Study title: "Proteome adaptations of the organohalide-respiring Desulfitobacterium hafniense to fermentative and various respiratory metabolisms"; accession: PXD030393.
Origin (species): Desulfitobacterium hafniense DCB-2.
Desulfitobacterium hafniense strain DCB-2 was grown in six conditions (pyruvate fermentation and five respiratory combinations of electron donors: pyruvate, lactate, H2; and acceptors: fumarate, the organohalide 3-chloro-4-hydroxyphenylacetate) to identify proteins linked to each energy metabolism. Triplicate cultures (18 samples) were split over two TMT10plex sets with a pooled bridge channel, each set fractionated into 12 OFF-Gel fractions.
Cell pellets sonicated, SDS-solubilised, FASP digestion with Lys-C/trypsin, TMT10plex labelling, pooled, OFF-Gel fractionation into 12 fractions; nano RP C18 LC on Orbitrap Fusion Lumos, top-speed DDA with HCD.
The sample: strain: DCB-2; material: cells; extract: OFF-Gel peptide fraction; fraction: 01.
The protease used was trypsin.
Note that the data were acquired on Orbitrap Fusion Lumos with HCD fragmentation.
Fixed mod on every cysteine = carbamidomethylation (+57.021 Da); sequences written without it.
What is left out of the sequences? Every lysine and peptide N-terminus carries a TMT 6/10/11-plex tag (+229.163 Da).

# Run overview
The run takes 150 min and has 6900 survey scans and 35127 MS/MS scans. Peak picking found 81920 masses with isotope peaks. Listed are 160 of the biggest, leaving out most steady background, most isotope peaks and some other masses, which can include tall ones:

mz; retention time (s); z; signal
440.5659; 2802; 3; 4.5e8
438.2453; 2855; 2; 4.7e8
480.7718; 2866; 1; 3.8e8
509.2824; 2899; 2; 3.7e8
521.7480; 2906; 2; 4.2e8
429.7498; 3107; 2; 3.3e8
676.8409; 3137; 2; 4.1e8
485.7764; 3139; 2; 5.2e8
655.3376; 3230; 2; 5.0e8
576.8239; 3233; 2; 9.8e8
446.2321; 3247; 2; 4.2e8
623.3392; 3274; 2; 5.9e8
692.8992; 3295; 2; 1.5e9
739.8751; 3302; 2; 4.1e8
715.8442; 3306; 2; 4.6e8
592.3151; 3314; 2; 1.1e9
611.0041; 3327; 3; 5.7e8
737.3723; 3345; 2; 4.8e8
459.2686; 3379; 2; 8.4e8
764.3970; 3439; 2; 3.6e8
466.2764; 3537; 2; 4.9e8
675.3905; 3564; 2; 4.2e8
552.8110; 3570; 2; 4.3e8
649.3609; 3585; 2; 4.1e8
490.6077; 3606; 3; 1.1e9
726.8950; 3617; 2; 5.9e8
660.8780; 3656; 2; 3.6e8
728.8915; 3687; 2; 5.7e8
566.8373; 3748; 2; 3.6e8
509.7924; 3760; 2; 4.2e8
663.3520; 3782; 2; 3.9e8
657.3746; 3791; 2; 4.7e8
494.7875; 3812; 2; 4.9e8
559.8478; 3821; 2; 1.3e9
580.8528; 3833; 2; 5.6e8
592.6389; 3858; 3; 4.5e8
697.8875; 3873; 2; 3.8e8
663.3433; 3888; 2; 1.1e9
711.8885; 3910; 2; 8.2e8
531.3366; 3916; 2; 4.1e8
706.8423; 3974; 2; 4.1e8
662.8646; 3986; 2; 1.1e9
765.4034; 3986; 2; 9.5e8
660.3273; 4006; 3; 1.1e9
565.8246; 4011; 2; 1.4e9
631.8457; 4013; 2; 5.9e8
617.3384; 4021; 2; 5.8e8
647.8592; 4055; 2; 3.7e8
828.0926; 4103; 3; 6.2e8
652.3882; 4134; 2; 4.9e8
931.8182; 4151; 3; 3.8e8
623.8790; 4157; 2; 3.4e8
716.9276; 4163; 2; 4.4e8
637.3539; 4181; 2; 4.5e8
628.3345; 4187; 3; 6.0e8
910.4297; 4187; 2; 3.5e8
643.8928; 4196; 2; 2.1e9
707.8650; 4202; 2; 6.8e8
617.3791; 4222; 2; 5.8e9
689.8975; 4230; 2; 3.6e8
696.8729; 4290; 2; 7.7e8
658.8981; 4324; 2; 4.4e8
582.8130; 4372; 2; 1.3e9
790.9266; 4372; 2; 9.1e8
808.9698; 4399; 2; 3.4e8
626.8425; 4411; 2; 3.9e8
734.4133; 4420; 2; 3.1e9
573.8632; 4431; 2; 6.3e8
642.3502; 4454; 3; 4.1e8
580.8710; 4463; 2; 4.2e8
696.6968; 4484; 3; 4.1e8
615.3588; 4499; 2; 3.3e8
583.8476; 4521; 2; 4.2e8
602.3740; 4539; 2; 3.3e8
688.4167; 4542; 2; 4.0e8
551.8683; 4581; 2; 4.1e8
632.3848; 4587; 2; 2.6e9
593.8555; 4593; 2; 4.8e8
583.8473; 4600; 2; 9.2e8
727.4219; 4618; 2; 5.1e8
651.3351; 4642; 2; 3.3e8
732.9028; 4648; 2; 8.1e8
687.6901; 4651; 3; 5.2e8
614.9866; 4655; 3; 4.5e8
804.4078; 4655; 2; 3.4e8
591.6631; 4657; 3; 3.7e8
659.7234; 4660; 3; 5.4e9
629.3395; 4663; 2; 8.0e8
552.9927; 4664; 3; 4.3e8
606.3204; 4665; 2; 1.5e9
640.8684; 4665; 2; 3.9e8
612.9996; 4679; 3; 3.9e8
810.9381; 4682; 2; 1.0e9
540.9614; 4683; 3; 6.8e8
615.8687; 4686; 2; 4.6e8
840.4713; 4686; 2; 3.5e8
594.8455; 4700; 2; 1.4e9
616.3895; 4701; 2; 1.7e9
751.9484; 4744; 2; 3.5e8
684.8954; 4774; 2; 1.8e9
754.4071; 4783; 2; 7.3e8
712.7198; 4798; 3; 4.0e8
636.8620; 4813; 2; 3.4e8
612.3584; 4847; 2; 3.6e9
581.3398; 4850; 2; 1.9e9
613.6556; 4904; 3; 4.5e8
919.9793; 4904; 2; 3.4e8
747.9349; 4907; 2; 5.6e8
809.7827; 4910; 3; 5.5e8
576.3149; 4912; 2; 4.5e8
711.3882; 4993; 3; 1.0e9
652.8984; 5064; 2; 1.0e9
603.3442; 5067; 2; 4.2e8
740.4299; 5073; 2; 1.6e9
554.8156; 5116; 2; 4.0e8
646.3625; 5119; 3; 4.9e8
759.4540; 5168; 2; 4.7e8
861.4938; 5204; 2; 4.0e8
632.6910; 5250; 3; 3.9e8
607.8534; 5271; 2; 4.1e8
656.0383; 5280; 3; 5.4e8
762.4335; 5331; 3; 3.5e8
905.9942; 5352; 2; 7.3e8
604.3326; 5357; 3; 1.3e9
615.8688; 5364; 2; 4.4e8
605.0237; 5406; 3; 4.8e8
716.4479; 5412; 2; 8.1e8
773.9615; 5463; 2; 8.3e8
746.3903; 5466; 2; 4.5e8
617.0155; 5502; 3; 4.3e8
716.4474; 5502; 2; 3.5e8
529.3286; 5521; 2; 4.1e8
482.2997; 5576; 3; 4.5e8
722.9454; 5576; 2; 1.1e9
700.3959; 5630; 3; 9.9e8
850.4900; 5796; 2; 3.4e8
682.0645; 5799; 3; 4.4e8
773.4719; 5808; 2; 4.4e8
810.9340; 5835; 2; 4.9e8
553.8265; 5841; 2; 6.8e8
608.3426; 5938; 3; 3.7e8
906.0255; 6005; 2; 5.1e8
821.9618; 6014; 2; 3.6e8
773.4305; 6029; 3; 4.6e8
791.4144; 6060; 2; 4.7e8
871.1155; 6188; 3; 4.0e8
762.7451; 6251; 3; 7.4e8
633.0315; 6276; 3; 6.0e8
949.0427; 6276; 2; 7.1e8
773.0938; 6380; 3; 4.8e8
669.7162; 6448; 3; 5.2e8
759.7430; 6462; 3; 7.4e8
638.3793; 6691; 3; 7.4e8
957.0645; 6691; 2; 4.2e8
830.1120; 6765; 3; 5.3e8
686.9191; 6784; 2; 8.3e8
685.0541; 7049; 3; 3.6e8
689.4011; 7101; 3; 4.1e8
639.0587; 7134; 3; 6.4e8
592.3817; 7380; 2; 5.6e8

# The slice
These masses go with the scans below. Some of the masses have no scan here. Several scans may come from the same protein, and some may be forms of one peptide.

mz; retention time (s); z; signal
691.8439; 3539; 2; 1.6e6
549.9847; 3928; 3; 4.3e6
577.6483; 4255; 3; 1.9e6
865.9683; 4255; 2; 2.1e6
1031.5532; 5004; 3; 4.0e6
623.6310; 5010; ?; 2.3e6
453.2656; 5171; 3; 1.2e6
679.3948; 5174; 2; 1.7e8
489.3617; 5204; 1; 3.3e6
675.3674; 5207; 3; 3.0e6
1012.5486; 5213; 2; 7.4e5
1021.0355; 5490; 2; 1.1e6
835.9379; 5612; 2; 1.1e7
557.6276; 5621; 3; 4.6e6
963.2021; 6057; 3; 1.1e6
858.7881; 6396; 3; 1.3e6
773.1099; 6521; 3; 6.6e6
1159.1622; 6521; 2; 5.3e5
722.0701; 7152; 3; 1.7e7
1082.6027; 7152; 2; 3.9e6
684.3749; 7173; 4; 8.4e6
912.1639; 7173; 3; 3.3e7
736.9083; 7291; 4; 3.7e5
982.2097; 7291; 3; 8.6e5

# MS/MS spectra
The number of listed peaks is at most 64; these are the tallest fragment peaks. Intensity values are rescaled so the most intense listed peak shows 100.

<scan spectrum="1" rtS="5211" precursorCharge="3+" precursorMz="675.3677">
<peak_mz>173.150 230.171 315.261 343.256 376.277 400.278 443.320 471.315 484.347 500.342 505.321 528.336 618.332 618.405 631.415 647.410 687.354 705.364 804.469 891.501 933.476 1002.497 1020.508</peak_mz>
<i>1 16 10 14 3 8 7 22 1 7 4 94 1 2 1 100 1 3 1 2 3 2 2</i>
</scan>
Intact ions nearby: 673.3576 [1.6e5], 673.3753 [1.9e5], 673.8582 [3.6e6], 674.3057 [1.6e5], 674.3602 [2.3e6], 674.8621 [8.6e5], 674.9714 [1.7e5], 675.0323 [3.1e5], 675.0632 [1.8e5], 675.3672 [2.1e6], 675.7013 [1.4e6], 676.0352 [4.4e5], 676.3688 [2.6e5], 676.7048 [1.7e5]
Ions assigned: cleaved tag = 230.171 | y2 = 505.321 | b5 = 705.364 | b7 = 933.476 | y1 = 376.277 | b8 = 1020.508 | b8-H2O = 1002.497 | y3 = 618.405 | y6 = 891.501 | y5 = 804.469 | b5-H2O = 687.354 | b4 = 618.332
Best candidate: TTEGSLDSLSGEIEK - 90%

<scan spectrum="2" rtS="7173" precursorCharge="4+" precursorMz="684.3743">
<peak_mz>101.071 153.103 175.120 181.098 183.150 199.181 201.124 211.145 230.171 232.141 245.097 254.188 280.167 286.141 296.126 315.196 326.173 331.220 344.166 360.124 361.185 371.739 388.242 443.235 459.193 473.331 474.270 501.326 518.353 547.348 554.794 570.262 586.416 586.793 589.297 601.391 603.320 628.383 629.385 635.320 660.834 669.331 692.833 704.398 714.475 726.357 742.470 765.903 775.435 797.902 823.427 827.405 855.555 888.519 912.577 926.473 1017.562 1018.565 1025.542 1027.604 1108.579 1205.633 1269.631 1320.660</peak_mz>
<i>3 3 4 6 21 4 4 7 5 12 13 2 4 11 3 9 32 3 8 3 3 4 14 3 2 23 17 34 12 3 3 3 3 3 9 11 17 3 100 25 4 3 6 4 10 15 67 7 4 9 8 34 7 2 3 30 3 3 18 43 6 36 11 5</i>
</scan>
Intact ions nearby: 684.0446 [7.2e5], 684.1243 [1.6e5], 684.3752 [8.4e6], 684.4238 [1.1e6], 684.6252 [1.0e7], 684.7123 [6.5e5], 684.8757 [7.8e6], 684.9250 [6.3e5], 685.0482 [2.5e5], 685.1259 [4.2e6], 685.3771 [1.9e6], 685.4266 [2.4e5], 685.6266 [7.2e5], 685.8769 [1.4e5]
Ions assigned: b4 = 629.385 | b5 = 742.470 | b8 = 1027.604 | y11-CH4SO = 1205.633 | y7 = 827.405 | b3 = 501.326 | int(DIP) = 326.173 | y8 = 926.473 | y11++ = 635.320 | a3 = 473.331 | int(IP-CO) = 183.150 | y9 = 1025.542 | y11-CH4SO++ = 603.320 | y4 = 474.270 | y6 = 726.357 | b2 = 388.242 | int(PM[Oxidation]) = 245.097 | y2 = 232.141 | y11 = 1269.631 | int(IGD) = 286.141 | a4 = 601.391 | a5 = 714.475 | y5 = 589.297 | y14++ = 797.902 | int(PM[Oxidation]V) = 344.166 | int(IP) = 211.145 | b6 = 855.555 | y14-CH4SO++ = 765.903 | y12++ = 692.833 | y20-H2O++ = 1108.579 | y3++ = 181.098 | y12-CH4SO = 1320.660 | cleaved tag = 230.171 | y12-CH4SO++ = 660.834 | y1 = 175.120 | int(VT) = 201.124 | int(PM[Oxidation]VV) = 443.235 | b1 = 331.220 | int(DPM[Oxidation]) = 360.124 | y3 = 361.185 | imm(Q) = 101.071 | y10++ = 586.793 | int(PLDPM[Oxidation]) = 570.262 | b7 = 912.577 | y10-CH4SO++ = 554.794 | int(PLDPM[Oxidation]V) = 669.331 | int(DPM[Oxidation]V) = 459.193
Best candidate: TGLQLIGDIPLDPM[Oxidation]VVTHDLEGR - 95%

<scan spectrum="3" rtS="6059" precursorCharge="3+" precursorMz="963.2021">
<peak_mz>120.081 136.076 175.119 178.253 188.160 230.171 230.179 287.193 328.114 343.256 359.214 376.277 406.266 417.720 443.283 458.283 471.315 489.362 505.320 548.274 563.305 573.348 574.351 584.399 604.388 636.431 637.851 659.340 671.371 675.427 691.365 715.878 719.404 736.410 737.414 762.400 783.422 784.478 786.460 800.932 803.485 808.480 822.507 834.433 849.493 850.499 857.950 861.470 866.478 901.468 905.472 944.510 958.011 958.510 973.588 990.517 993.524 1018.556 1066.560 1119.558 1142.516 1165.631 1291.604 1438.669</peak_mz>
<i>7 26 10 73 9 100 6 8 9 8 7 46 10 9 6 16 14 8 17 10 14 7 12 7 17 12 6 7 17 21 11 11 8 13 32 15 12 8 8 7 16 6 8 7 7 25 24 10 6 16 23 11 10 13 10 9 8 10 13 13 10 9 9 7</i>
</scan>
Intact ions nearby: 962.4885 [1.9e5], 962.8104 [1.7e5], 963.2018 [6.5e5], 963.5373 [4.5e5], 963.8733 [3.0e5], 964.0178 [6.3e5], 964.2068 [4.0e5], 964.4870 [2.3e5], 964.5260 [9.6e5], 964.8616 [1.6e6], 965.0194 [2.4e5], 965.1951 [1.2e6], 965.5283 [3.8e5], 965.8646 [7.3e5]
Ions assigned: cleaved tag = 230.171 | y1 = 376.277 | imm(Y) = 136.076 | b13++ = 857.950 | y4 = 675.427 | y2 = 505.320 | y3 = 604.388 | b14++ = 901.468 | y5 = 803.485 | b2 = 458.283 | b15++ isotope = 958.510 | b5-NH3 = 783.422 | b15++ = 958.011 | y7 = 973.588 | int(PDD) = 328.114 | b16++ = 993.524 | y5-NH3 = 786.460 | b9++ = 637.851
Best candidate: DLEGRPLYTLPDDSLAVQAVEK - 98%

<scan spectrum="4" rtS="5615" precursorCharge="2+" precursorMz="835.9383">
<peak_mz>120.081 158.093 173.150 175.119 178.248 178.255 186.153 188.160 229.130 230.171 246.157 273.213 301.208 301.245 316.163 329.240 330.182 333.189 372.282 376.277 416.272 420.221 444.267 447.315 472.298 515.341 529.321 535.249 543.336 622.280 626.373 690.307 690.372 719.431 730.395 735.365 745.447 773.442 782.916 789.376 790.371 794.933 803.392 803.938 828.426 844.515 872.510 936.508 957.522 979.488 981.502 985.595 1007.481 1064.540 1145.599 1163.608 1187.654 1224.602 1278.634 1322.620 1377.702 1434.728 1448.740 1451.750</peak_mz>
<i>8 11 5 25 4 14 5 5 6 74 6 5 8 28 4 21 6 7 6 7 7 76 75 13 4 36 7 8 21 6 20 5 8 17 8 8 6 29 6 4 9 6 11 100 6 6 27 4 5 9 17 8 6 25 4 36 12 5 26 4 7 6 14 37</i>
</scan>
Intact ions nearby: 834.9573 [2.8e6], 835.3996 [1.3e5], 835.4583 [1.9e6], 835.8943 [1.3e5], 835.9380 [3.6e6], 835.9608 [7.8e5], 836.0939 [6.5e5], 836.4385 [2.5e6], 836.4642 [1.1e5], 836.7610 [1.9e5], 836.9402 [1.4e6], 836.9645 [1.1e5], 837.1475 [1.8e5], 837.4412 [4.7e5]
Ions assigned: precursor-CH4SO++ = 803.938 | y4 = 420.221 | b2 = 444.267 | cleaved tag = 230.171 | y11-CH4SO = 1163.608 | a3 = 515.341 | b5-CH4SO = 773.442 | a1 = 301.245 | b6-CH4SO = 872.510 | y12-CH4SO = 1278.634 | y10-CH4SO = 1064.540 | y1 = 175.119 | b1 = 329.240 | b3 = 543.336 | b4-CH4SO = 626.373 | y9 = 981.502 | b9-CH4SO = 1187.654 | y1-NH3 = 158.093 | imm(F) = 120.081 | b7-CH4SO = 985.595 | b4 = 690.372 | y7 = 735.365 | y5 = 535.249 | a2 = 416.272 | y3 = 333.189 | y2-NH3 = 229.130 | y2 = 246.157 | y6 = 622.280 | b6 = 936.508 | y3-NH3 = 316.163
Best candidate: VDVM[Oxidation]FVISDSSAR - 99%

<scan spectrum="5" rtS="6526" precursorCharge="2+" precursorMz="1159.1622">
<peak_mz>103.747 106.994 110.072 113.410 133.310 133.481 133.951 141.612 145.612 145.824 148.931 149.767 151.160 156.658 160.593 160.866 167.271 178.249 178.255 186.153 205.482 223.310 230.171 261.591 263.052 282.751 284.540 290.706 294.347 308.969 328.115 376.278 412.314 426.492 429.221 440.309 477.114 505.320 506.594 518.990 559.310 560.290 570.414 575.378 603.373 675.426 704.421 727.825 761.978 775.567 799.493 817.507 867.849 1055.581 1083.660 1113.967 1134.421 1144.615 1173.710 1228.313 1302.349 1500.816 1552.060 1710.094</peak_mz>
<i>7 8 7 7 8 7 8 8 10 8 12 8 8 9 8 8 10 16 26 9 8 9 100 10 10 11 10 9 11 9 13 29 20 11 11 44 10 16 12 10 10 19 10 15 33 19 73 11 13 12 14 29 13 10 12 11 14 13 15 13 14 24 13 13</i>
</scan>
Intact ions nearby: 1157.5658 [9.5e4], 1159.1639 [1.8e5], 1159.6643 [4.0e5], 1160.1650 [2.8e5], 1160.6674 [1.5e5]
Compared with scan 3, this peptide measures about 570.27 Da lighter. The peaks in common include scan 3's y1, y2 and y4.
Ions assigned: cleaved tag = 230.171 | b4 = 704.421 | b2 = 440.309 | b3 = 603.373 | y1 = 376.278 | b5 = 817.507 | y12 = 1500.816 | a2 = 412.314 | y4 = 675.426 | y2 = 505.320 | a3 = 575.378 | y9 = 1173.710 | b5-H2O = 799.493 | b8 = 1144.615 | int(PDD) = 328.115
Best candidate: PLYTLPDDSLAVQAVEK - 99%

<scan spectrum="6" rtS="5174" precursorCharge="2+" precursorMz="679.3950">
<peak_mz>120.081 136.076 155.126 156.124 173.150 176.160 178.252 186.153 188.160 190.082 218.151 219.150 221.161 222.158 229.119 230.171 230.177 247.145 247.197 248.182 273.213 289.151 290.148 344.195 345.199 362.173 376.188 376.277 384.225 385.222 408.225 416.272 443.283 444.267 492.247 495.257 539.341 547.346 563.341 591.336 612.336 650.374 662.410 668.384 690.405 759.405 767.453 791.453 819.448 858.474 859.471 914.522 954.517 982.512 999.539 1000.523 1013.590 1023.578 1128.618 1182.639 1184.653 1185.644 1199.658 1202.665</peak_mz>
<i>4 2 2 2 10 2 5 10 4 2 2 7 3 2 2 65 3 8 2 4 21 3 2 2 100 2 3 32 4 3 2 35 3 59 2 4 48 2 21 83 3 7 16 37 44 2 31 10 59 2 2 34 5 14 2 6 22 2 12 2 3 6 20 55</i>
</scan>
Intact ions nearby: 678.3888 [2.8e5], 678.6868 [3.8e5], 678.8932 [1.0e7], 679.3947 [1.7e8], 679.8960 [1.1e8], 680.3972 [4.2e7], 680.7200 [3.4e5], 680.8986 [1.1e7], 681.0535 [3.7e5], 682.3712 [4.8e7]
Ions assigned: b1 = 345.199 | b3 = 591.336 | cleaved tag = 230.171 | b2 = 444.267 | b5 = 819.448 | y2 = 539.341 | b4 = 690.405 | y3 = 668.384 | a2 = 416.272 | y5 = 914.522 | y1 = 376.277 | y4 = 767.453 | y6 = 1013.590 | a3 = 563.341 | a4 = 662.410 | b6 = 982.512 | a5 = 791.453 | int(VF) = 247.145 | int(VF-CO) = 219.150 | y3-H2O = 650.374 | a6 = 954.517 | imm(F) = 120.081 | int(FVE) = 376.188 | imm(Y) = 136.076 | int(VE) = 229.119
Best candidate: DVFVEYK - 99%

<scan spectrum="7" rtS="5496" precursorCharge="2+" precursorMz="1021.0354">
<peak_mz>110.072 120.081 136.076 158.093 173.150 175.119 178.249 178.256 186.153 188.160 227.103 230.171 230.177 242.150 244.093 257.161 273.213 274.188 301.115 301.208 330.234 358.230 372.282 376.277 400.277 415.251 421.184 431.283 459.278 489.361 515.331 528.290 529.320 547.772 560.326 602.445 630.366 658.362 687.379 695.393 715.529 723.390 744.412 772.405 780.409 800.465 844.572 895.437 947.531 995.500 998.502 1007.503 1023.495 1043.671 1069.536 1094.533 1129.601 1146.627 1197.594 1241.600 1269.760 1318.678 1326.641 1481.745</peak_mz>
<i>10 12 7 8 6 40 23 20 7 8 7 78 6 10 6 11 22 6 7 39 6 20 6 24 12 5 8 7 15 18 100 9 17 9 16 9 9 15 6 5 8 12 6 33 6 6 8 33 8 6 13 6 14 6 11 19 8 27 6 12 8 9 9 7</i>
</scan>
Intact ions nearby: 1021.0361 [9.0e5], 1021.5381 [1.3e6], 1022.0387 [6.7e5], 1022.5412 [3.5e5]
Ions assigned: y5 = 515.331 | cleaved tag = 230.171 | y1 = 175.119 | b1 = 301.208 | b7 = 895.437 | y11 = 1146.627 | a1 = 273.213 | b2 = 358.230 | b9 = 1094.533 | b4 = 560.326 | b3 = 459.278 | b8 = 1023.495 | b10 = 1241.600 | imm(F) = 120.081 | b5 = 723.390 | y2-NH3 = 257.161 | int(GAL) = 242.150 | y13 = 1318.678 | y11-NH3 = 1129.601 | y9 = 947.531 | y1-NH3 = 158.093 | a3 = 431.283 | imm(Y) = 136.076 | int(GDQ) = 301.115 | y14 = 1481.745 | int(DQ) = 244.093 | a2 = 330.234 | y2 = 274.188 | y8 = 800.465 | a8 = 995.500 | y7 = 687.379 | b6 = 780.409 | a5 = 695.393
Best candidate: AGTTYGDQAFLGDGALVR - 99%

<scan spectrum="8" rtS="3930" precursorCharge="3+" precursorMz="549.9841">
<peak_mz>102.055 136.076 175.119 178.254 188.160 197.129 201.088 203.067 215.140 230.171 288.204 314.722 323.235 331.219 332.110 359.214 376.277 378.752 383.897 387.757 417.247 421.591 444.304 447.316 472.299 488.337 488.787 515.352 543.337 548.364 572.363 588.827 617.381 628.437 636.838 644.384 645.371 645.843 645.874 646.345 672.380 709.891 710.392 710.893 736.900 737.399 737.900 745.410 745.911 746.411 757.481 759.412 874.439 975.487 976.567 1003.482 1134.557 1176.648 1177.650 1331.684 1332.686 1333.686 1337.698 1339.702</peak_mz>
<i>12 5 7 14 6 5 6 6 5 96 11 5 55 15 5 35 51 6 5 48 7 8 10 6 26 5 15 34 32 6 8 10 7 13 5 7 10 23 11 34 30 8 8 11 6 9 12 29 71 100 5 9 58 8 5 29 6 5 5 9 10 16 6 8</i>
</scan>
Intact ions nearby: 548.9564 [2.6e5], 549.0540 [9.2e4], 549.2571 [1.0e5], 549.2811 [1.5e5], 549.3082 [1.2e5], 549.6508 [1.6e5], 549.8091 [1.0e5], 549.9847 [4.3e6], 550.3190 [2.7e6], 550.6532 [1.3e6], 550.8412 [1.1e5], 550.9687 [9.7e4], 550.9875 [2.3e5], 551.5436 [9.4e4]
Ions assigned: cleaved tag = 230.171 | b6 = 874.439 | y3++ = 323.235 | y1 = 376.277 | y4++ = 387.757 | b1 = 359.214 | y2-NH3 = 515.352 | b3 = 543.337 | b4 = 672.380 | b7 = 1003.482 | b2 = 472.299 | a1 = 331.219 | y6++ = 488.787 | y3-NH3 = 628.437 | imm(E) = 102.055 | y9++ isotope = 645.874 | a2 = 444.304 | y9++ = 645.371 | y8++ = 588.827 | b5 = 759.412 | a7 = 975.487 | a4 = 644.384 | int(AE) = 201.088 | int(SD) = 203.067 | y4-H2O++ = 378.752 | y4-NH3 = 757.481 | b9++ = 636.838 | y8 isotope = 1177.650 | y8 = 1176.648 | int(ESD) = 332.110 | y3-NH3++ = 314.722 | y6 = 976.567
Best candidate: ELAESDEIRK - 99%

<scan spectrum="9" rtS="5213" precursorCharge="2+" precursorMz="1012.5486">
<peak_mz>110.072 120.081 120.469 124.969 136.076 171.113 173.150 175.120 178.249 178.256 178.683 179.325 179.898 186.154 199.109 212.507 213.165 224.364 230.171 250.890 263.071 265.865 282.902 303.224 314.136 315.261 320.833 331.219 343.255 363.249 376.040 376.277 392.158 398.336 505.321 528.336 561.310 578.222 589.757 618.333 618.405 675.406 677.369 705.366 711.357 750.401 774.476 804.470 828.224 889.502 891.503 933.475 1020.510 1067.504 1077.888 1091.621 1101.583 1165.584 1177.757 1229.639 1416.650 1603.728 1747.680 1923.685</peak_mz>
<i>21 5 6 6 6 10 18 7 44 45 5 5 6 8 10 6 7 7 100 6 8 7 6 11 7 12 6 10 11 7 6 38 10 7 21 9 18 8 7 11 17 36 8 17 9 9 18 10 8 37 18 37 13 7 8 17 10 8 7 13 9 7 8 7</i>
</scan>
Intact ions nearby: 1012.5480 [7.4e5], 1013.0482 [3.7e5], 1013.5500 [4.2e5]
Same neutral mass as scan 1, in a different charge state and at about the same time. The peaks in common include scan 1's b5, b7, b8, y1, y2, y3, y5 and y6.
Ions assigned: cleaved tag = 230.171 | y1 = 376.277 | b7 = 933.475 | y2 = 505.321 | b3 = 561.310 | y6 = 891.503 | y8 = 1091.621 | y3 = 618.405 | b5 = 705.366 | b8 = 1020.510 | b4 = 618.333 | a1 = 303.224 | y5 = 804.470 | b1 = 331.219 | a5 = 677.369
Best candidate: TTEGSLDSLSGEIEK - 99%

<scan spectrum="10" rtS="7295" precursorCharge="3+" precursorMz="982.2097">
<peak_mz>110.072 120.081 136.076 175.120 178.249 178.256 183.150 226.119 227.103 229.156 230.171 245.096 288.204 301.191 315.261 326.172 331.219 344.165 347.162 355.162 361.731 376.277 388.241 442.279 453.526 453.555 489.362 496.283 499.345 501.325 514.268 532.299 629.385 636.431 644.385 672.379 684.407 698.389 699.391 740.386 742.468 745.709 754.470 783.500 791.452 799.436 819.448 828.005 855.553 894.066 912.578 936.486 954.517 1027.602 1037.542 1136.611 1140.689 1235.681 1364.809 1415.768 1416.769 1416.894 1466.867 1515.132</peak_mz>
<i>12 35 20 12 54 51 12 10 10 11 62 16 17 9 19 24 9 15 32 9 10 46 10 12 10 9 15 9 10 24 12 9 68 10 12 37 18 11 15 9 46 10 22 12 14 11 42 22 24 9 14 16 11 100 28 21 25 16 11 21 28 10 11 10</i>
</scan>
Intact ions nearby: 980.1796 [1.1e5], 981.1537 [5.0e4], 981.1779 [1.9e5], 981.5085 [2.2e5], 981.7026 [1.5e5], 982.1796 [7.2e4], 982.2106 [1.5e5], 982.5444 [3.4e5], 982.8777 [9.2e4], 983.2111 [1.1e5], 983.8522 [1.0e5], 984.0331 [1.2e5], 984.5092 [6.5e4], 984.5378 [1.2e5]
Against scan 2, the neutral mass is about 210.14 Da heavier. Shared peaks include scan 2's b1, b2, b3, b4, b5, b6, b7 and b8. Shifted by that mass: scan 2's y2 to 442.279 (y4 here), y4 to 684.407 (y6 here), y5 to 799.436 (y7 here), y6 to 936.486 (y8 here), y7 to 1037.542 (y9 here).
Ions assigned: b8 = 1027.602 | b4 = 629.385 | cleaved tag = 230.171 | b5 = 742.468 | y13-CH4SO isotope = 1416.769 | y9 = 1037.542 | b9 = 1140.689 | int(DIP) = 326.172 | b3 = 501.325 | b6 = 855.553 | y10 = 1136.611 | y13-CH4SO = 1415.768 | y6 = 684.407 | y11 = 1235.681 | y8 = 936.486 | int(PM[Oxidation]V) = 344.165 | b7 = 912.578 | imm(H) = 110.072 | y4 = 442.279 | y7 = 799.436 | y2 = 229.156 | b2 = 388.241 | y13++ = 740.386 | b1 = 331.219
Best candidate: TGLQLIGDIPLDPM[Oxidation]VVTHDLEGRPL - 85%; alternatively TGLQLIGDIPLDP[Oxidation]MVVTHDLEGRPL - 15%
Positional isomers that this scan does not fully resolve.

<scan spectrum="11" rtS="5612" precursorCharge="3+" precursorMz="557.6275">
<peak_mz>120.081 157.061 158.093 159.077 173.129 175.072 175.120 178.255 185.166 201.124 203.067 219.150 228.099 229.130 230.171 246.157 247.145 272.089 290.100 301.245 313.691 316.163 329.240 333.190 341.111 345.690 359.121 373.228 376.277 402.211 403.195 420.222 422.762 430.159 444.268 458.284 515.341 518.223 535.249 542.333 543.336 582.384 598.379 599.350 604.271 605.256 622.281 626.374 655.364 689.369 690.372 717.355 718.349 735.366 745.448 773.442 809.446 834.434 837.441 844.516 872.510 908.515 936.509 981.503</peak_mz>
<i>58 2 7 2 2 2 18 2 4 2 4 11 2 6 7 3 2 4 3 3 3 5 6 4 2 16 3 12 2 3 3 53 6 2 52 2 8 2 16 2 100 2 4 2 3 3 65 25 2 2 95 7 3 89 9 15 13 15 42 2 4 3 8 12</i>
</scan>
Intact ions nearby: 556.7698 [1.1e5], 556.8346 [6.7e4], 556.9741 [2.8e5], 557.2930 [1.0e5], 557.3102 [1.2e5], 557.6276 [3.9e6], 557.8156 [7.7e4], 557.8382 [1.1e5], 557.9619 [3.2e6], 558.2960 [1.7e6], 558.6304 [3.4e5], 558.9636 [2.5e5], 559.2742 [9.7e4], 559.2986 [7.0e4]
Same neutral mass as scan 4, at another charge and at about the same time. Recurring here: that scan's y1, y2, y3, y4, y5, y6, y7 and y9.
Ions assigned: b3 = 543.336 | b4 = 690.372 | y7 = 735.366 | y6 = 622.281 | imm(F) = 120.081 | y4 = 420.222 | b2 = 444.268 | b5 = 837.441 | b4-CH4SO = 626.374 | y1 = 175.120 | y5 = 535.249 | b5-CH4SO = 773.442 | y8 = 834.434 | a5 = 809.446 | y9 = 981.503 | int(FV-CO) = 219.150 | b6 = 936.509 | a3 = 515.341 | cleaved tag = 230.171 | y7-H2O = 717.355 | y1-NH3 = 158.093 | y2-NH3 = 229.130 | b1 = 329.240 | y3-NH3 = 316.163 | int(SD) = 203.067 | b6-CH4SO = 872.510 | int(SDS-H2O) = 272.089 | y3 = 333.190 | y6-H2O = 604.271 | y2 = 246.157 | y4-H2O = 402.211 | y6-NH3 = 605.256 | a1 = 301.245 | int(SDS) = 290.100 | y4-NH3 = 403.195 | a6 = 908.515 | int(IS) = 201.124 | y5-NH3 = 518.223 | int(FV) = 247.145 | int(SS-H2O) = 157.061 | int(IS-CO) = 173.129 | int(SS) = 175.072 | int(SA) = 159.077
Best candidate: VDVM[Oxidation]FVISDSSAR - 99%

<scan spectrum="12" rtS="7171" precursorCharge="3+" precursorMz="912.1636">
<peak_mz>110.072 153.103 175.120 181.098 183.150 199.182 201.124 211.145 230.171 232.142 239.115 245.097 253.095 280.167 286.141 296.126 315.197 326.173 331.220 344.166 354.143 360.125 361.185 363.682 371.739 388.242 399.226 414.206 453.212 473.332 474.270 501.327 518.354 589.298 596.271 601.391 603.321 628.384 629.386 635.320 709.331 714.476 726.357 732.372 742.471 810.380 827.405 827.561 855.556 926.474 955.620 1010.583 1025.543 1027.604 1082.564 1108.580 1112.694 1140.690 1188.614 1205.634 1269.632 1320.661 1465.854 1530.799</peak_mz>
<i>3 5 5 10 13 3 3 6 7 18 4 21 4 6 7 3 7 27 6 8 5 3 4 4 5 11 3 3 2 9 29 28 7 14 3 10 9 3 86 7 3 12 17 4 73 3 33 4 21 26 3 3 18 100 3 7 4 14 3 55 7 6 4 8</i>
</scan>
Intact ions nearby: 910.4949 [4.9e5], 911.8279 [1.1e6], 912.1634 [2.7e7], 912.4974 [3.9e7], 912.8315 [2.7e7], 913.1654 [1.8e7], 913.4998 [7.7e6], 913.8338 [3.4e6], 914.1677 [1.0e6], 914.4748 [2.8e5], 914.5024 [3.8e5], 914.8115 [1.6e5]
The same neutral mass as scan 2, at another charge and at about the same time. Recurring here: that scan's y4, y5, y6, y7, y8, y9, y11 and y11++.
Ions assigned: b8 = 1027.604 | b4 = 629.386 | b5 = 742.471 | y11-CH4SO = 1205.634 | y7 = 827.405 | y4 = 474.270 | b3 = 501.327 | int(DIP) = 326.173 | y8 = 926.474 | b6 = 855.556 | int(PM[Oxidation]) = 245.097 | y9 = 1025.543 | y2 = 232.142 | y6 = 726.357 | b9 = 1140.690 | y5 = 589.298 | int(IP-CO) = 183.150 | a5 = 714.476 | b2 = 388.242 | y3++ = 181.098 | a4 = 601.391 | y11-CH4SO++ = 603.321 | a3 = 473.332 | int(PM[Oxidation]V) = 344.166 | y14-CH4SO = 1530.799 | int(IGD) = 286.141 | y11++ = 635.320 | cleaved tag = 230.171 | y20-H2O++ = 1108.580 | y11 = 1269.632 | int(IP) = 211.145 | b1 = 331.220 | y12-CH4SO = 1320.661 | int(THD) = 354.143 | y1 = 175.120 | a6 = 827.561 | y3 = 361.185 | a9 = 1112.694 | int(HD) = 253.095 | b12 = 1465.854 | int(TH) = 239.115 | y6++ = 363.682 | y7-NH3 = 810.380 | imm(H) = 110.072 | int(VT) = 201.124 | b8-NH3 = 1010.583 | int(DPM[Oxidation]) = 360.125 | y6-NH3 = 709.331 | int(LIGD) = 399.226 | y7++ = 414.206 | int(VTHD) = 453.212
Best candidate: TGLQLIGDIPLDPM[Oxidation]VVTHDLEGR - 85%; alternatively TGLQLIGDIPLDP[Oxidation]MVVTHDLEGR - 15%
Positional isomers that this scan does not fully resolve.

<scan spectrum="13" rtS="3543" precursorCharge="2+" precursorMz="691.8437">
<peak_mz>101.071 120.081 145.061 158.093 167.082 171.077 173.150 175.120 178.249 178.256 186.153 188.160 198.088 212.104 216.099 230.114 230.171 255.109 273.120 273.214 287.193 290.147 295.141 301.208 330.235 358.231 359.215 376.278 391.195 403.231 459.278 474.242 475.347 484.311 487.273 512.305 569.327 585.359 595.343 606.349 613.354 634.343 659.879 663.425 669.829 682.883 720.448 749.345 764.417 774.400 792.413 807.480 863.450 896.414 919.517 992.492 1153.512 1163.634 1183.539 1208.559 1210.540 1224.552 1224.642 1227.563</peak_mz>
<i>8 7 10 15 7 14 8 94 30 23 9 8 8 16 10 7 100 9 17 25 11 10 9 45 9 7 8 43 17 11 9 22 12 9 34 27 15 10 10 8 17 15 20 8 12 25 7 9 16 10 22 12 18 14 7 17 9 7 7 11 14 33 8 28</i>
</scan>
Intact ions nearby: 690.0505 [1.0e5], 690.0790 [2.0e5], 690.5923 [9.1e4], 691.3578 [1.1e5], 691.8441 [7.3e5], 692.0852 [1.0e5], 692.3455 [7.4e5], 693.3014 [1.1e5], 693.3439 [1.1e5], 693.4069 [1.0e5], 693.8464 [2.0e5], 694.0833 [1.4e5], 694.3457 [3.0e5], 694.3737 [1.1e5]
Ions assigned: cleaved tag = 230.171 | y1 = 175.120 | b3 = 487.273 | b6 = 792.413 | b7 = 863.450 | y3 = 391.195 | y2-NH3 = 273.120 | b8 = 992.492 | a6 = 764.417 | int(GTA-H2O) = 212.104 | b4 = 634.343 | y1-NH3 = 158.093 | y8 = 896.414 | b1 = 287.193 | b10 = 1208.559 | y2 = 290.147 | b6-H2O = 774.400 | a3 = 459.278 | a2 = 330.235 | y7 = 749.345 | a4 = 606.349 | b2 = 358.231 | int(GTA) = 230.114 | imm(F) = 120.081
Best candidate: GAEFGTAETDR - 99%

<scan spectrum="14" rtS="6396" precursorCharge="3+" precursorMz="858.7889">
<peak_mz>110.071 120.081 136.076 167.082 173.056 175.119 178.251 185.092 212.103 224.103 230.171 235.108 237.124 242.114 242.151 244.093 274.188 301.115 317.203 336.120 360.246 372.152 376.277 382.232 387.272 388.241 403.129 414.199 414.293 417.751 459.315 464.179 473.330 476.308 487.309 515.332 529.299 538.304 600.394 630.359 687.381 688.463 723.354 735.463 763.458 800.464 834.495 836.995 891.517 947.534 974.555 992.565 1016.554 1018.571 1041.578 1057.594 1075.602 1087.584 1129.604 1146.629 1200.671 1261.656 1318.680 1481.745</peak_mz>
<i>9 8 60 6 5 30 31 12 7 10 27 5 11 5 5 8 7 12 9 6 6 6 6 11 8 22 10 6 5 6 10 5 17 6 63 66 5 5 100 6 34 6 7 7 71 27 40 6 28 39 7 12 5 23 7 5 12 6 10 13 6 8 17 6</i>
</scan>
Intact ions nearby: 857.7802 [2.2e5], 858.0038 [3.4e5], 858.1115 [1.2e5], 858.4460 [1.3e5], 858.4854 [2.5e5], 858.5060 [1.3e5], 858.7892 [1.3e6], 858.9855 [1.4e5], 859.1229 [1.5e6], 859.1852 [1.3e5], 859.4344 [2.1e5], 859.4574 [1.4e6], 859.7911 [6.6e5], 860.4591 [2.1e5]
Against scan 7, this peptide measures about 533.29 Da heavier. Shared peaks include scan 7's y2, y5, y7, y8, y9, y11, y13 and y14. Shifted by that mass: scan 7's b1 to 834.495 (b6 here), b2 to 891.517 (b7 here), b3 to 992.565 (b8 here).
Ions assigned: b4 = 600.394 | b5 = 763.458 | y5 = 515.332 | b3 = 487.309 | imm(Y) = 136.076 | b6 = 834.495 | y9 = 947.534 | y7 = 687.381 | y1 = 175.119 | b7 = 891.517 | y8 = 800.464 | cleaved tag = 230.171 | y10 = 1018.571 | b2 = 388.241 | y13 = 1318.680 | y11 = 1146.629 | b9-H2O = 1075.602 | b8 = 992.565 | int(GDQ) = 301.115 | a3 = 459.315 | y11-NH3 = 1129.604 | b1 = 317.203 | imm(F) = 120.081 | int(DQ) = 244.093 | y12 = 1261.656 | y3 = 387.272 | a5 = 735.463 | y2 = 274.188 | b8-H2O = 974.555 | y6 = 630.359 | y14 = 1481.745 | int(YGD) = 336.120 | int(GDQA) = 372.152 | a2 = 360.246 | int(GAL) = 242.151 | int(YA) = 235.108 | int(GD) = 173.056 | int(YGDQ) = 464.179
Best candidate: SAVLYAGTTYGDQAFLGDGALVR - 99%

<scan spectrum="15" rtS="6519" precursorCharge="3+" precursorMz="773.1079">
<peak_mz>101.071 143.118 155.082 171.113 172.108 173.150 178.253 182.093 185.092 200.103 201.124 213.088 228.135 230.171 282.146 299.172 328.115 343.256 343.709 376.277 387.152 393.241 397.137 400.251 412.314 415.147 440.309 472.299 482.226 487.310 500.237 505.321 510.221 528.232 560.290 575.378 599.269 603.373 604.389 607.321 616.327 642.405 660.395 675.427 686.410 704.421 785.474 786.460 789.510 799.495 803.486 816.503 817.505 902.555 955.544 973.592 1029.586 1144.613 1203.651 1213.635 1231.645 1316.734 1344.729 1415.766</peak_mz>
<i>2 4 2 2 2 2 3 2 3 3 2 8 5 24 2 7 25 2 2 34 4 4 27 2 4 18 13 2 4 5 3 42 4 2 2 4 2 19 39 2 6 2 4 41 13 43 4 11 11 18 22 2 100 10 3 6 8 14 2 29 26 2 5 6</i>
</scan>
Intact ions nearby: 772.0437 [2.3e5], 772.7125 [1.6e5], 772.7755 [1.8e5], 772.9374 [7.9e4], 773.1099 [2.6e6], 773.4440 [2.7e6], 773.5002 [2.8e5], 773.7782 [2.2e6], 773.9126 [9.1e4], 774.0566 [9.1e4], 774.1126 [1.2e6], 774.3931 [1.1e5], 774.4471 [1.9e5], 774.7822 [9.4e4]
The same neutral mass as scan 5, in a different charge state and at about the same time. Recurring here: scan 5's b2, b3, b4, b5, b8, y1, y2 and y4.
Ions assigned: b5 = 817.505 | b4 = 704.421 | y2 = 505.321 | y4 = 675.427 | y3 = 604.389 | y1 = 376.277 | b9-H2O = 1213.635 | b9 = 1231.645 | int(PDD) = 328.115 | cleaved tag = 230.171 | y5 = 803.486 | b3 = 603.373 | b5-H2O = 799.495 | int(PDDS) = 415.147 | b8 = 1144.613 | b4-H2O = 686.410 | b2 = 440.309 | y5-NH3 = 786.460 | a5 = 789.510 | y6 = 902.555 | b7 = 1029.586 | int(PD) = 213.088 | int(AVQ) = 299.172 | b11 = 1415.766 | y7 = 973.592 | int(VQ) = 228.135 | b10 = 1344.729 | y2-H2O = 487.310 | int(AV-CO) = 143.118 | a2 = 412.314 | y5-H2O++ = 393.241 | a3 = 575.378 | y5-H2O = 785.474 | int(QA) = 200.103 | int(PD-CO) = 185.092 | int(AV) = 171.113 | int(PDDSL) = 528.232 | int(PDDSLA) = 599.269 | imm(Q) = 101.071 | int(QA-CO) = 172.108 | int(SL) = 201.124 | a9 = 1203.651 | a10 = 1316.734
Best candidate: PLYTLPDDSLAVQAVEK - 98%

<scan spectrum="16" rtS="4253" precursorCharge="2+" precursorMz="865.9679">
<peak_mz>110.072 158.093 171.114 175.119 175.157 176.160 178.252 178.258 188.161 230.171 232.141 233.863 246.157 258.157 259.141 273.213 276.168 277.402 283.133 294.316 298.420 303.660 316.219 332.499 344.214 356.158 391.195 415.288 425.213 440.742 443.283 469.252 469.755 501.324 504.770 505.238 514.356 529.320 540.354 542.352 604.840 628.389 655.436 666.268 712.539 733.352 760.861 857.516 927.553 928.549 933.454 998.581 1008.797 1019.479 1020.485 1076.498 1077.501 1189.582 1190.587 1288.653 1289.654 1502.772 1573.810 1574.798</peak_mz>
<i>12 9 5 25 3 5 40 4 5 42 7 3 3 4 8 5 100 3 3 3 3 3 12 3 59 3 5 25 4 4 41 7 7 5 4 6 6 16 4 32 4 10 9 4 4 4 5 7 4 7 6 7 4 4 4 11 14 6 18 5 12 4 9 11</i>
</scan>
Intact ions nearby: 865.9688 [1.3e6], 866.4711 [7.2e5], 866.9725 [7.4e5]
Ions assigned: y2 = 276.168 | b1 = 344.214 | cleaved tag = 230.171 | b2 = 443.283 | b3 = 542.352 | a2 = 415.288 | y1 = 175.119 | y11 isotope = 1077.501 | a1 = 316.219 | y11 = 1076.498 | y1-NH3 = 158.093 | b4 = 655.436 | y2-NH3 = 259.141 | b9 = 998.581 | y12 = 1189.582 | y4 = 505.238 | a3 = 514.356 | y3 = 391.195 | int(IG) = 171.114 | y13 = 1288.653 | b8 = 927.553 | y10 isotope = 1020.485 | y6 = 733.352 | y10 = 1019.479 | y2-H2O = 258.157
Best candidate: NVVIGSGAAVENDTR - 99%

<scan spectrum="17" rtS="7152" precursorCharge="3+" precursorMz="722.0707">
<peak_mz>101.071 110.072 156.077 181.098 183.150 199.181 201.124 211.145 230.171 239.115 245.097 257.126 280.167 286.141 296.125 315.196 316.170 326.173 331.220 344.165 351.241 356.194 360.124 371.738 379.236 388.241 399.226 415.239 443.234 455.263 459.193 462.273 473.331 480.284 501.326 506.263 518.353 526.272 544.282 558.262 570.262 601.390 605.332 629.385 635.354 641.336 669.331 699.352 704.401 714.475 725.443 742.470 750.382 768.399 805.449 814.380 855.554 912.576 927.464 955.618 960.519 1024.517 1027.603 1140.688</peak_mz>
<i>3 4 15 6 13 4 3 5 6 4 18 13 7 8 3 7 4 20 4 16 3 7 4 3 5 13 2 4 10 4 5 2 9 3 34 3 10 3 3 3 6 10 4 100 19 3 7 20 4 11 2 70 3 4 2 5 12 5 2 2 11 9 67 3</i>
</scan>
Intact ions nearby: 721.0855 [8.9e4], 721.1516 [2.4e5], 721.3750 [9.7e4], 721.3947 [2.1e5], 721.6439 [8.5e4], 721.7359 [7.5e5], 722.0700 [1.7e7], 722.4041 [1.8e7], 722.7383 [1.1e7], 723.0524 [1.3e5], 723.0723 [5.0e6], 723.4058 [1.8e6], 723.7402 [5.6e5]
Against scan 2, the neutral mass is about 570.28 Da lighter. Recurring here: that scan's b1, b2, b3, b4, b5, b6, b7 and b8. Shifted by that mass: that scan's y6 to 156.077 (y1 here), y7 to 257.126 (y2 here), y8 to 356.194 (y3 here), y9 to 455.263 (y4 here), y11 to 699.352 (y6 here).
Ions assigned: b4 = 629.385 | b5 = 742.470 | b8 = 1027.603 | b3 = 501.326 | int(DIP) = 326.173 | y6 = 699.352 | y6-CH4SO = 635.354 | int(PM[Oxidation]) = 245.097 | int(PM[Oxidation]V) = 344.165 | y1 = 156.077 | int(IP-CO) = 183.150 | y2 = 257.126 | b2 = 388.241 | b6 = 855.554 | y9-CH4SO = 960.519 | a5 = 714.475 | a4 = 601.390 | int(PM[Oxidation]VV) = 443.234 | y9 = 1024.517 | a3 = 473.331 | int(IGD) = 286.141 | int(PLDPM[Oxidation]V) = 669.331 | y3 = 356.194 | int(PLDPM[Oxidation]) = 570.262 | cleaved tag = 230.171 | int(DPM[Oxidation]V) = 459.193 | y7 = 814.380 | int(IP) = 211.145 | b7 = 912.576 | b1 = 331.220 | y2-H2O = 239.115 | y4 = 455.263 | imm(H) = 110.072 | int(DPM[Oxidation]) = 360.124 | y7-CH4SO = 750.382 | int(PM[Oxidation]VVT) = 544.282 | int(VT) = 201.124 | imm(Q) = 101.071 | b9 = 1140.688 | b5-NH3 = 725.443 | y8 = 927.464 | int(LIGD) = 399.226
Best candidate: TGLQLIGDIPLDPM[Oxidation]VVTH - 85%; alternatively TGLQLIGDIPLDP[Oxidation]MVVTH - 10%
Positional isomers that this scan does not fully resolve.

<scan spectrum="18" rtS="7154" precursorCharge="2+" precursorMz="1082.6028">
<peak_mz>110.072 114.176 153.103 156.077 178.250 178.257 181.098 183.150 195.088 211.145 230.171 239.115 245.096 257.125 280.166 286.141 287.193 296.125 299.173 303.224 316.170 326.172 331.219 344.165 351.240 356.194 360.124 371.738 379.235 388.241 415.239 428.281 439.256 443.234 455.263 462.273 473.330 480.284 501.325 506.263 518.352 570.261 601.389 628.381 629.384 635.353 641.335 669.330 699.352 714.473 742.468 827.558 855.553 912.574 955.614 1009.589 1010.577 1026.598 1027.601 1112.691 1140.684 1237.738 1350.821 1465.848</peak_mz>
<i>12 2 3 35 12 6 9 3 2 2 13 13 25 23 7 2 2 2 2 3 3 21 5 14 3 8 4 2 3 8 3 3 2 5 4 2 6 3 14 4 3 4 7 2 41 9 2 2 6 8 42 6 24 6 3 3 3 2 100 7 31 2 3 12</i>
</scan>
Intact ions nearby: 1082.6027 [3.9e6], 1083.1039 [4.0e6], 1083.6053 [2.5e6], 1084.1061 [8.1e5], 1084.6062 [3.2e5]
The same neutral mass as scan 17, in a different charge state and at about the same time. The peaks in common include that scan's b7, b8, b9, y1, y2, y3, y4 and y6.
Ions assigned: b8 = 1027.601 | b5 = 742.468 | b4 = 629.384 | y1 = 156.077 | b9 = 1140.684 | int(PM[Oxidation]) = 245.096 | b6 = 855.553 | y2 = 257.125 | int(DIP) = 326.172 | b3 = 501.325 | int(PM[Oxidation]V) = 344.165 | cleaved tag = 230.171 | y2-H2O = 239.115 | imm(H) = 110.072 | b12 = 1465.848 | y6-CH4SO = 635.353 | a5 = 714.473 | y3 = 356.194 | b2 = 388.241 | a9 = 1112.691 | a4 = 601.389 | a3 = 473.330 | a6 = 827.558 | b7 = 912.574 | y6 = 699.352 | int(PM[Oxidation]VV) = 443.234 | b1 = 331.219 | int(PLDPM[Oxidation]) = 570.261 | y4 = 455.263 | int(DPM[Oxidation]) = 360.124 | b11 = 1350.821 | int(IP-CO) = 183.150 | b8-NH3 = 1010.577 | a1 = 303.224 | b8-H2O = 1009.589 | int(IGD) = 286.141 | b10 = 1237.738 | int(PLDPM[Oxidation]V) = 669.330 | int(DIPL) = 439.256 | int(GLQ) = 299.173 | int(IP) = 211.145
Best candidate: TGLQLIGDIPLDPM[Oxidation]VVTH - 90%; alternatively TGLQLIGDIPLDP[Oxidation]MVVTH - 5%
Positional isomers that this scan does not fully resolve.

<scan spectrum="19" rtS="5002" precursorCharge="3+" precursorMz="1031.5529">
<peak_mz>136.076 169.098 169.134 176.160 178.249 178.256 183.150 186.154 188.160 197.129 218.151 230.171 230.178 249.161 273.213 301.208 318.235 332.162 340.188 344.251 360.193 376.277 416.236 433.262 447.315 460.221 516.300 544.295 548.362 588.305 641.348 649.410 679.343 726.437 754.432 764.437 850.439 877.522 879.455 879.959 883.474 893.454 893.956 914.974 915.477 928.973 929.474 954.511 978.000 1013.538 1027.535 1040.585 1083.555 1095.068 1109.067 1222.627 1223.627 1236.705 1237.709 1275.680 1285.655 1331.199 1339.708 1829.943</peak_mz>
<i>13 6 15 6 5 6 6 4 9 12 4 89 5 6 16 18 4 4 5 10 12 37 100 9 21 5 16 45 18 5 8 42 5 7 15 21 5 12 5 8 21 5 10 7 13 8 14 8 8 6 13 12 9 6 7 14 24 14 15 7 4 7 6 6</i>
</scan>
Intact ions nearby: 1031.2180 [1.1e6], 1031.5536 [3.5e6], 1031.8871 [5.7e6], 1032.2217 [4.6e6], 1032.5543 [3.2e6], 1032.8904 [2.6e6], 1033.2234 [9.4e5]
Ions assigned: b2 = 416.236 | cleaved tag = 230.171 | b3 = 544.295 | y4 = 649.410 | y1 = 376.277 | y2 = 447.315 | y5 = 764.437 | b6 = 883.474 | b1 = 301.208 | y3 = 548.362 | a3 = 516.300 | a1 = 273.213 | y9 isotope = 1237.709 | b5 = 754.432 | int(PV-CO) = 169.134 | b20++ = 1222.627 | y9 = 1236.705 | b15++ isotope = 929.474 | imm(Y) = 136.076 | y6 = 877.522 | int(PVY) = 360.193 | int(PV) = 197.129 | y7 = 1040.585 | b14++ isotope = 893.956 | b8 = 1083.555 | b7 = 954.511 | b4 = 641.348 | b15++ = 928.973 | a5 = 726.437 | int(PA) = 169.098 | int(PVYID) = 588.305 | b14++ = 893.454 | int(PAYQ) = 460.221 | int(PIE) = 340.188 | int(PAY) = 332.162
Best candidate: ADQPIEAERPAYQSAPVYIDTTAK - 99%

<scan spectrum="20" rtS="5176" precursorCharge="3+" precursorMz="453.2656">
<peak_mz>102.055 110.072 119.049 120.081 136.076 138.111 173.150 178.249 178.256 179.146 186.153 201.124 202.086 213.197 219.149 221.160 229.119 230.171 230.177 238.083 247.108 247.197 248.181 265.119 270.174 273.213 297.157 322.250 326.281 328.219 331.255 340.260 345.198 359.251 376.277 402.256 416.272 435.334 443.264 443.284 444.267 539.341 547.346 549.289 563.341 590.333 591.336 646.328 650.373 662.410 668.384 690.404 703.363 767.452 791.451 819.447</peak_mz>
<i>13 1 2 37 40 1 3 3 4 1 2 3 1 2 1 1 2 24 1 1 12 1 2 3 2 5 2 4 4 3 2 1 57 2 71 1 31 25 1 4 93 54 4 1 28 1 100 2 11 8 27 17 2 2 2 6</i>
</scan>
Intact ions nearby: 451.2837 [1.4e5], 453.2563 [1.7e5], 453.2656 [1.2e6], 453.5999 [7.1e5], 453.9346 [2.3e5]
The same neutral mass as scan 6, at another charge and at about the same time. The peaks in common include scan 6's b2, b3, b4, b5, y1, y2, y3 and y4.
Ions assigned: b3 = 591.336 | b2 = 444.267 | y1 = 376.277 | b1 = 345.198 | y2 = 539.341 | imm(Y) = 136.076 | imm(F) = 120.081 | a2 = 416.272 | a3 = 563.341 | y3 = 668.384 | cleaved tag = 230.171 | b4 = 690.404 | imm(E) = 102.055 | y3-H2O = 650.373 | a4 = 662.410 | b5 = 819.447 | int(VE-CO) = 201.124 | y2++ = 270.174 | y4 = 767.452 | int(VE) = 229.119 | a5 = 791.451 | y1-NH3 = 359.251
Best candidate: DVFVEYK - 99%

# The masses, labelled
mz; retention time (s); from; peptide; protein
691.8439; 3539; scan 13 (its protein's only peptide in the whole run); GAEFGTAETDR; Polyprenyl synthetase (B8G1F2) (rests on one peptide)
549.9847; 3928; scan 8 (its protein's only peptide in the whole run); ELAESDEIRK; ABC transporter related (B8G0I0) (rests on one peptide)
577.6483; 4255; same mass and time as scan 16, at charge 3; NVVIGSGAAVENDTR; UDP-3-O-(3-hydroxymyristoyl)-like protein (B8FWK5)
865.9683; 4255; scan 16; NVVIGSGAAVENDTR; UDP-3-O-(3-hydroxymyristoyl)-like protein (B8FWK5)
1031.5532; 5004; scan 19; ADQPIEAERPAYQSAPVYIDTTAK; UDP-3-O-(3-hydroxymyristoyl)-like protein (B8FWK5)
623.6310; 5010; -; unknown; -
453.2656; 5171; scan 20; DVFVEYK; Cobyrinic acid ac-diamide synthase (B8FX99)
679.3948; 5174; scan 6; DVFVEYK; Cobyrinic acid ac-diamide synthase (B8FX99)
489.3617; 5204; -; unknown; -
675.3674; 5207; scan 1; TTEGSLDSLSGEIEK; Cobyrinic acid ac-diamide synthase (B8FX99)
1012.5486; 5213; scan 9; TTEGSLDSLSGEIEK; Cobyrinic acid ac-diamide synthase (B8FX99)
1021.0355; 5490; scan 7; AGTTYGDQAFLGDGALVR; UDP-3-O-(3-hydroxymyristoyl)-like protein (B8FWK5)
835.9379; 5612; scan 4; VDVM[Oxidation]FVISDSSAR; Cobyrinic acid ac-diamide synthase (B8FX99)
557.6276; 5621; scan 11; VDVM[Oxidation]FVISDSSAR; Cobyrinic acid ac-diamide synthase (B8FX99)
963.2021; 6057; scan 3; DLEGRPLYTLPDDSLAVQAVEK; Cobyrinic acid ac-diamide synthase (B8FX99)
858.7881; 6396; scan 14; SAVLYAGTTYGDQAFLGDGALVR; UDP-3-O-(3-hydroxymyristoyl)-like protein (B8FWK5)
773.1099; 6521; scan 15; PLYTLPDDSLAVQAVEK; Cobyrinic acid ac-diamide synthase (B8FX99)
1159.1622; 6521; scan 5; PLYTLPDDSLAVQAVEK; Cobyrinic acid ac-diamide synthase (B8FX99)
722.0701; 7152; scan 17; TGLQLIGDIPLDPM[Oxidation]VVTH (site uncertain); Cobyrinic acid ac-diamide synthase (B8FX99)
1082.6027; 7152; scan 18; TGLQLIGDIPLDPM[Oxidation]VVTH (site uncertain); Cobyrinic acid ac-diamide synthase (B8FX99)
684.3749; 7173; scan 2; TGLQLIGDIPLDPM[Oxidation]VVTHDLEGR; Cobyrinic acid ac-diamide synthase (B8FX99)
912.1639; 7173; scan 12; TGLQLIGDIPLDPM[Oxidation]VVTHDLEGR (site uncertain); Cobyrinic acid ac-diamide synthase (B8FX99)
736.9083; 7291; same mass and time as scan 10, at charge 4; TGLQLIGDIPLDPM[Oxidation]VVTHDLEGRPL (site uncertain); Cobyrinic acid ac-diamide synthase (B8FX99)
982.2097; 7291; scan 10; TGLQLIGDIPLDPM[Oxidation]VVTHDLEGRPL (site uncertain); Cobyrinic acid ac-diamide synthase (B8FX99)

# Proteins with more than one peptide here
- Scans 1, 2, 3, 4, 5, 6, 9, 10, 11, 12, 15, 17, 18 and 20: 8 peptides of Cobyrinic acid ac-diamide synthase (Dhaf_2794, B8FX99). These scans cover residues 78-84, 149-161 and 190-244 of its 251 residues.
- Scans 7, 14, 16 and 19: 4 peptides of UDP-3-O-(3-hydroxymyristoyl)-like protein (Dhaf_4502, B8FWK5). These scans cover residues 8-31, 166-188 and 196-210 of its 322 residues.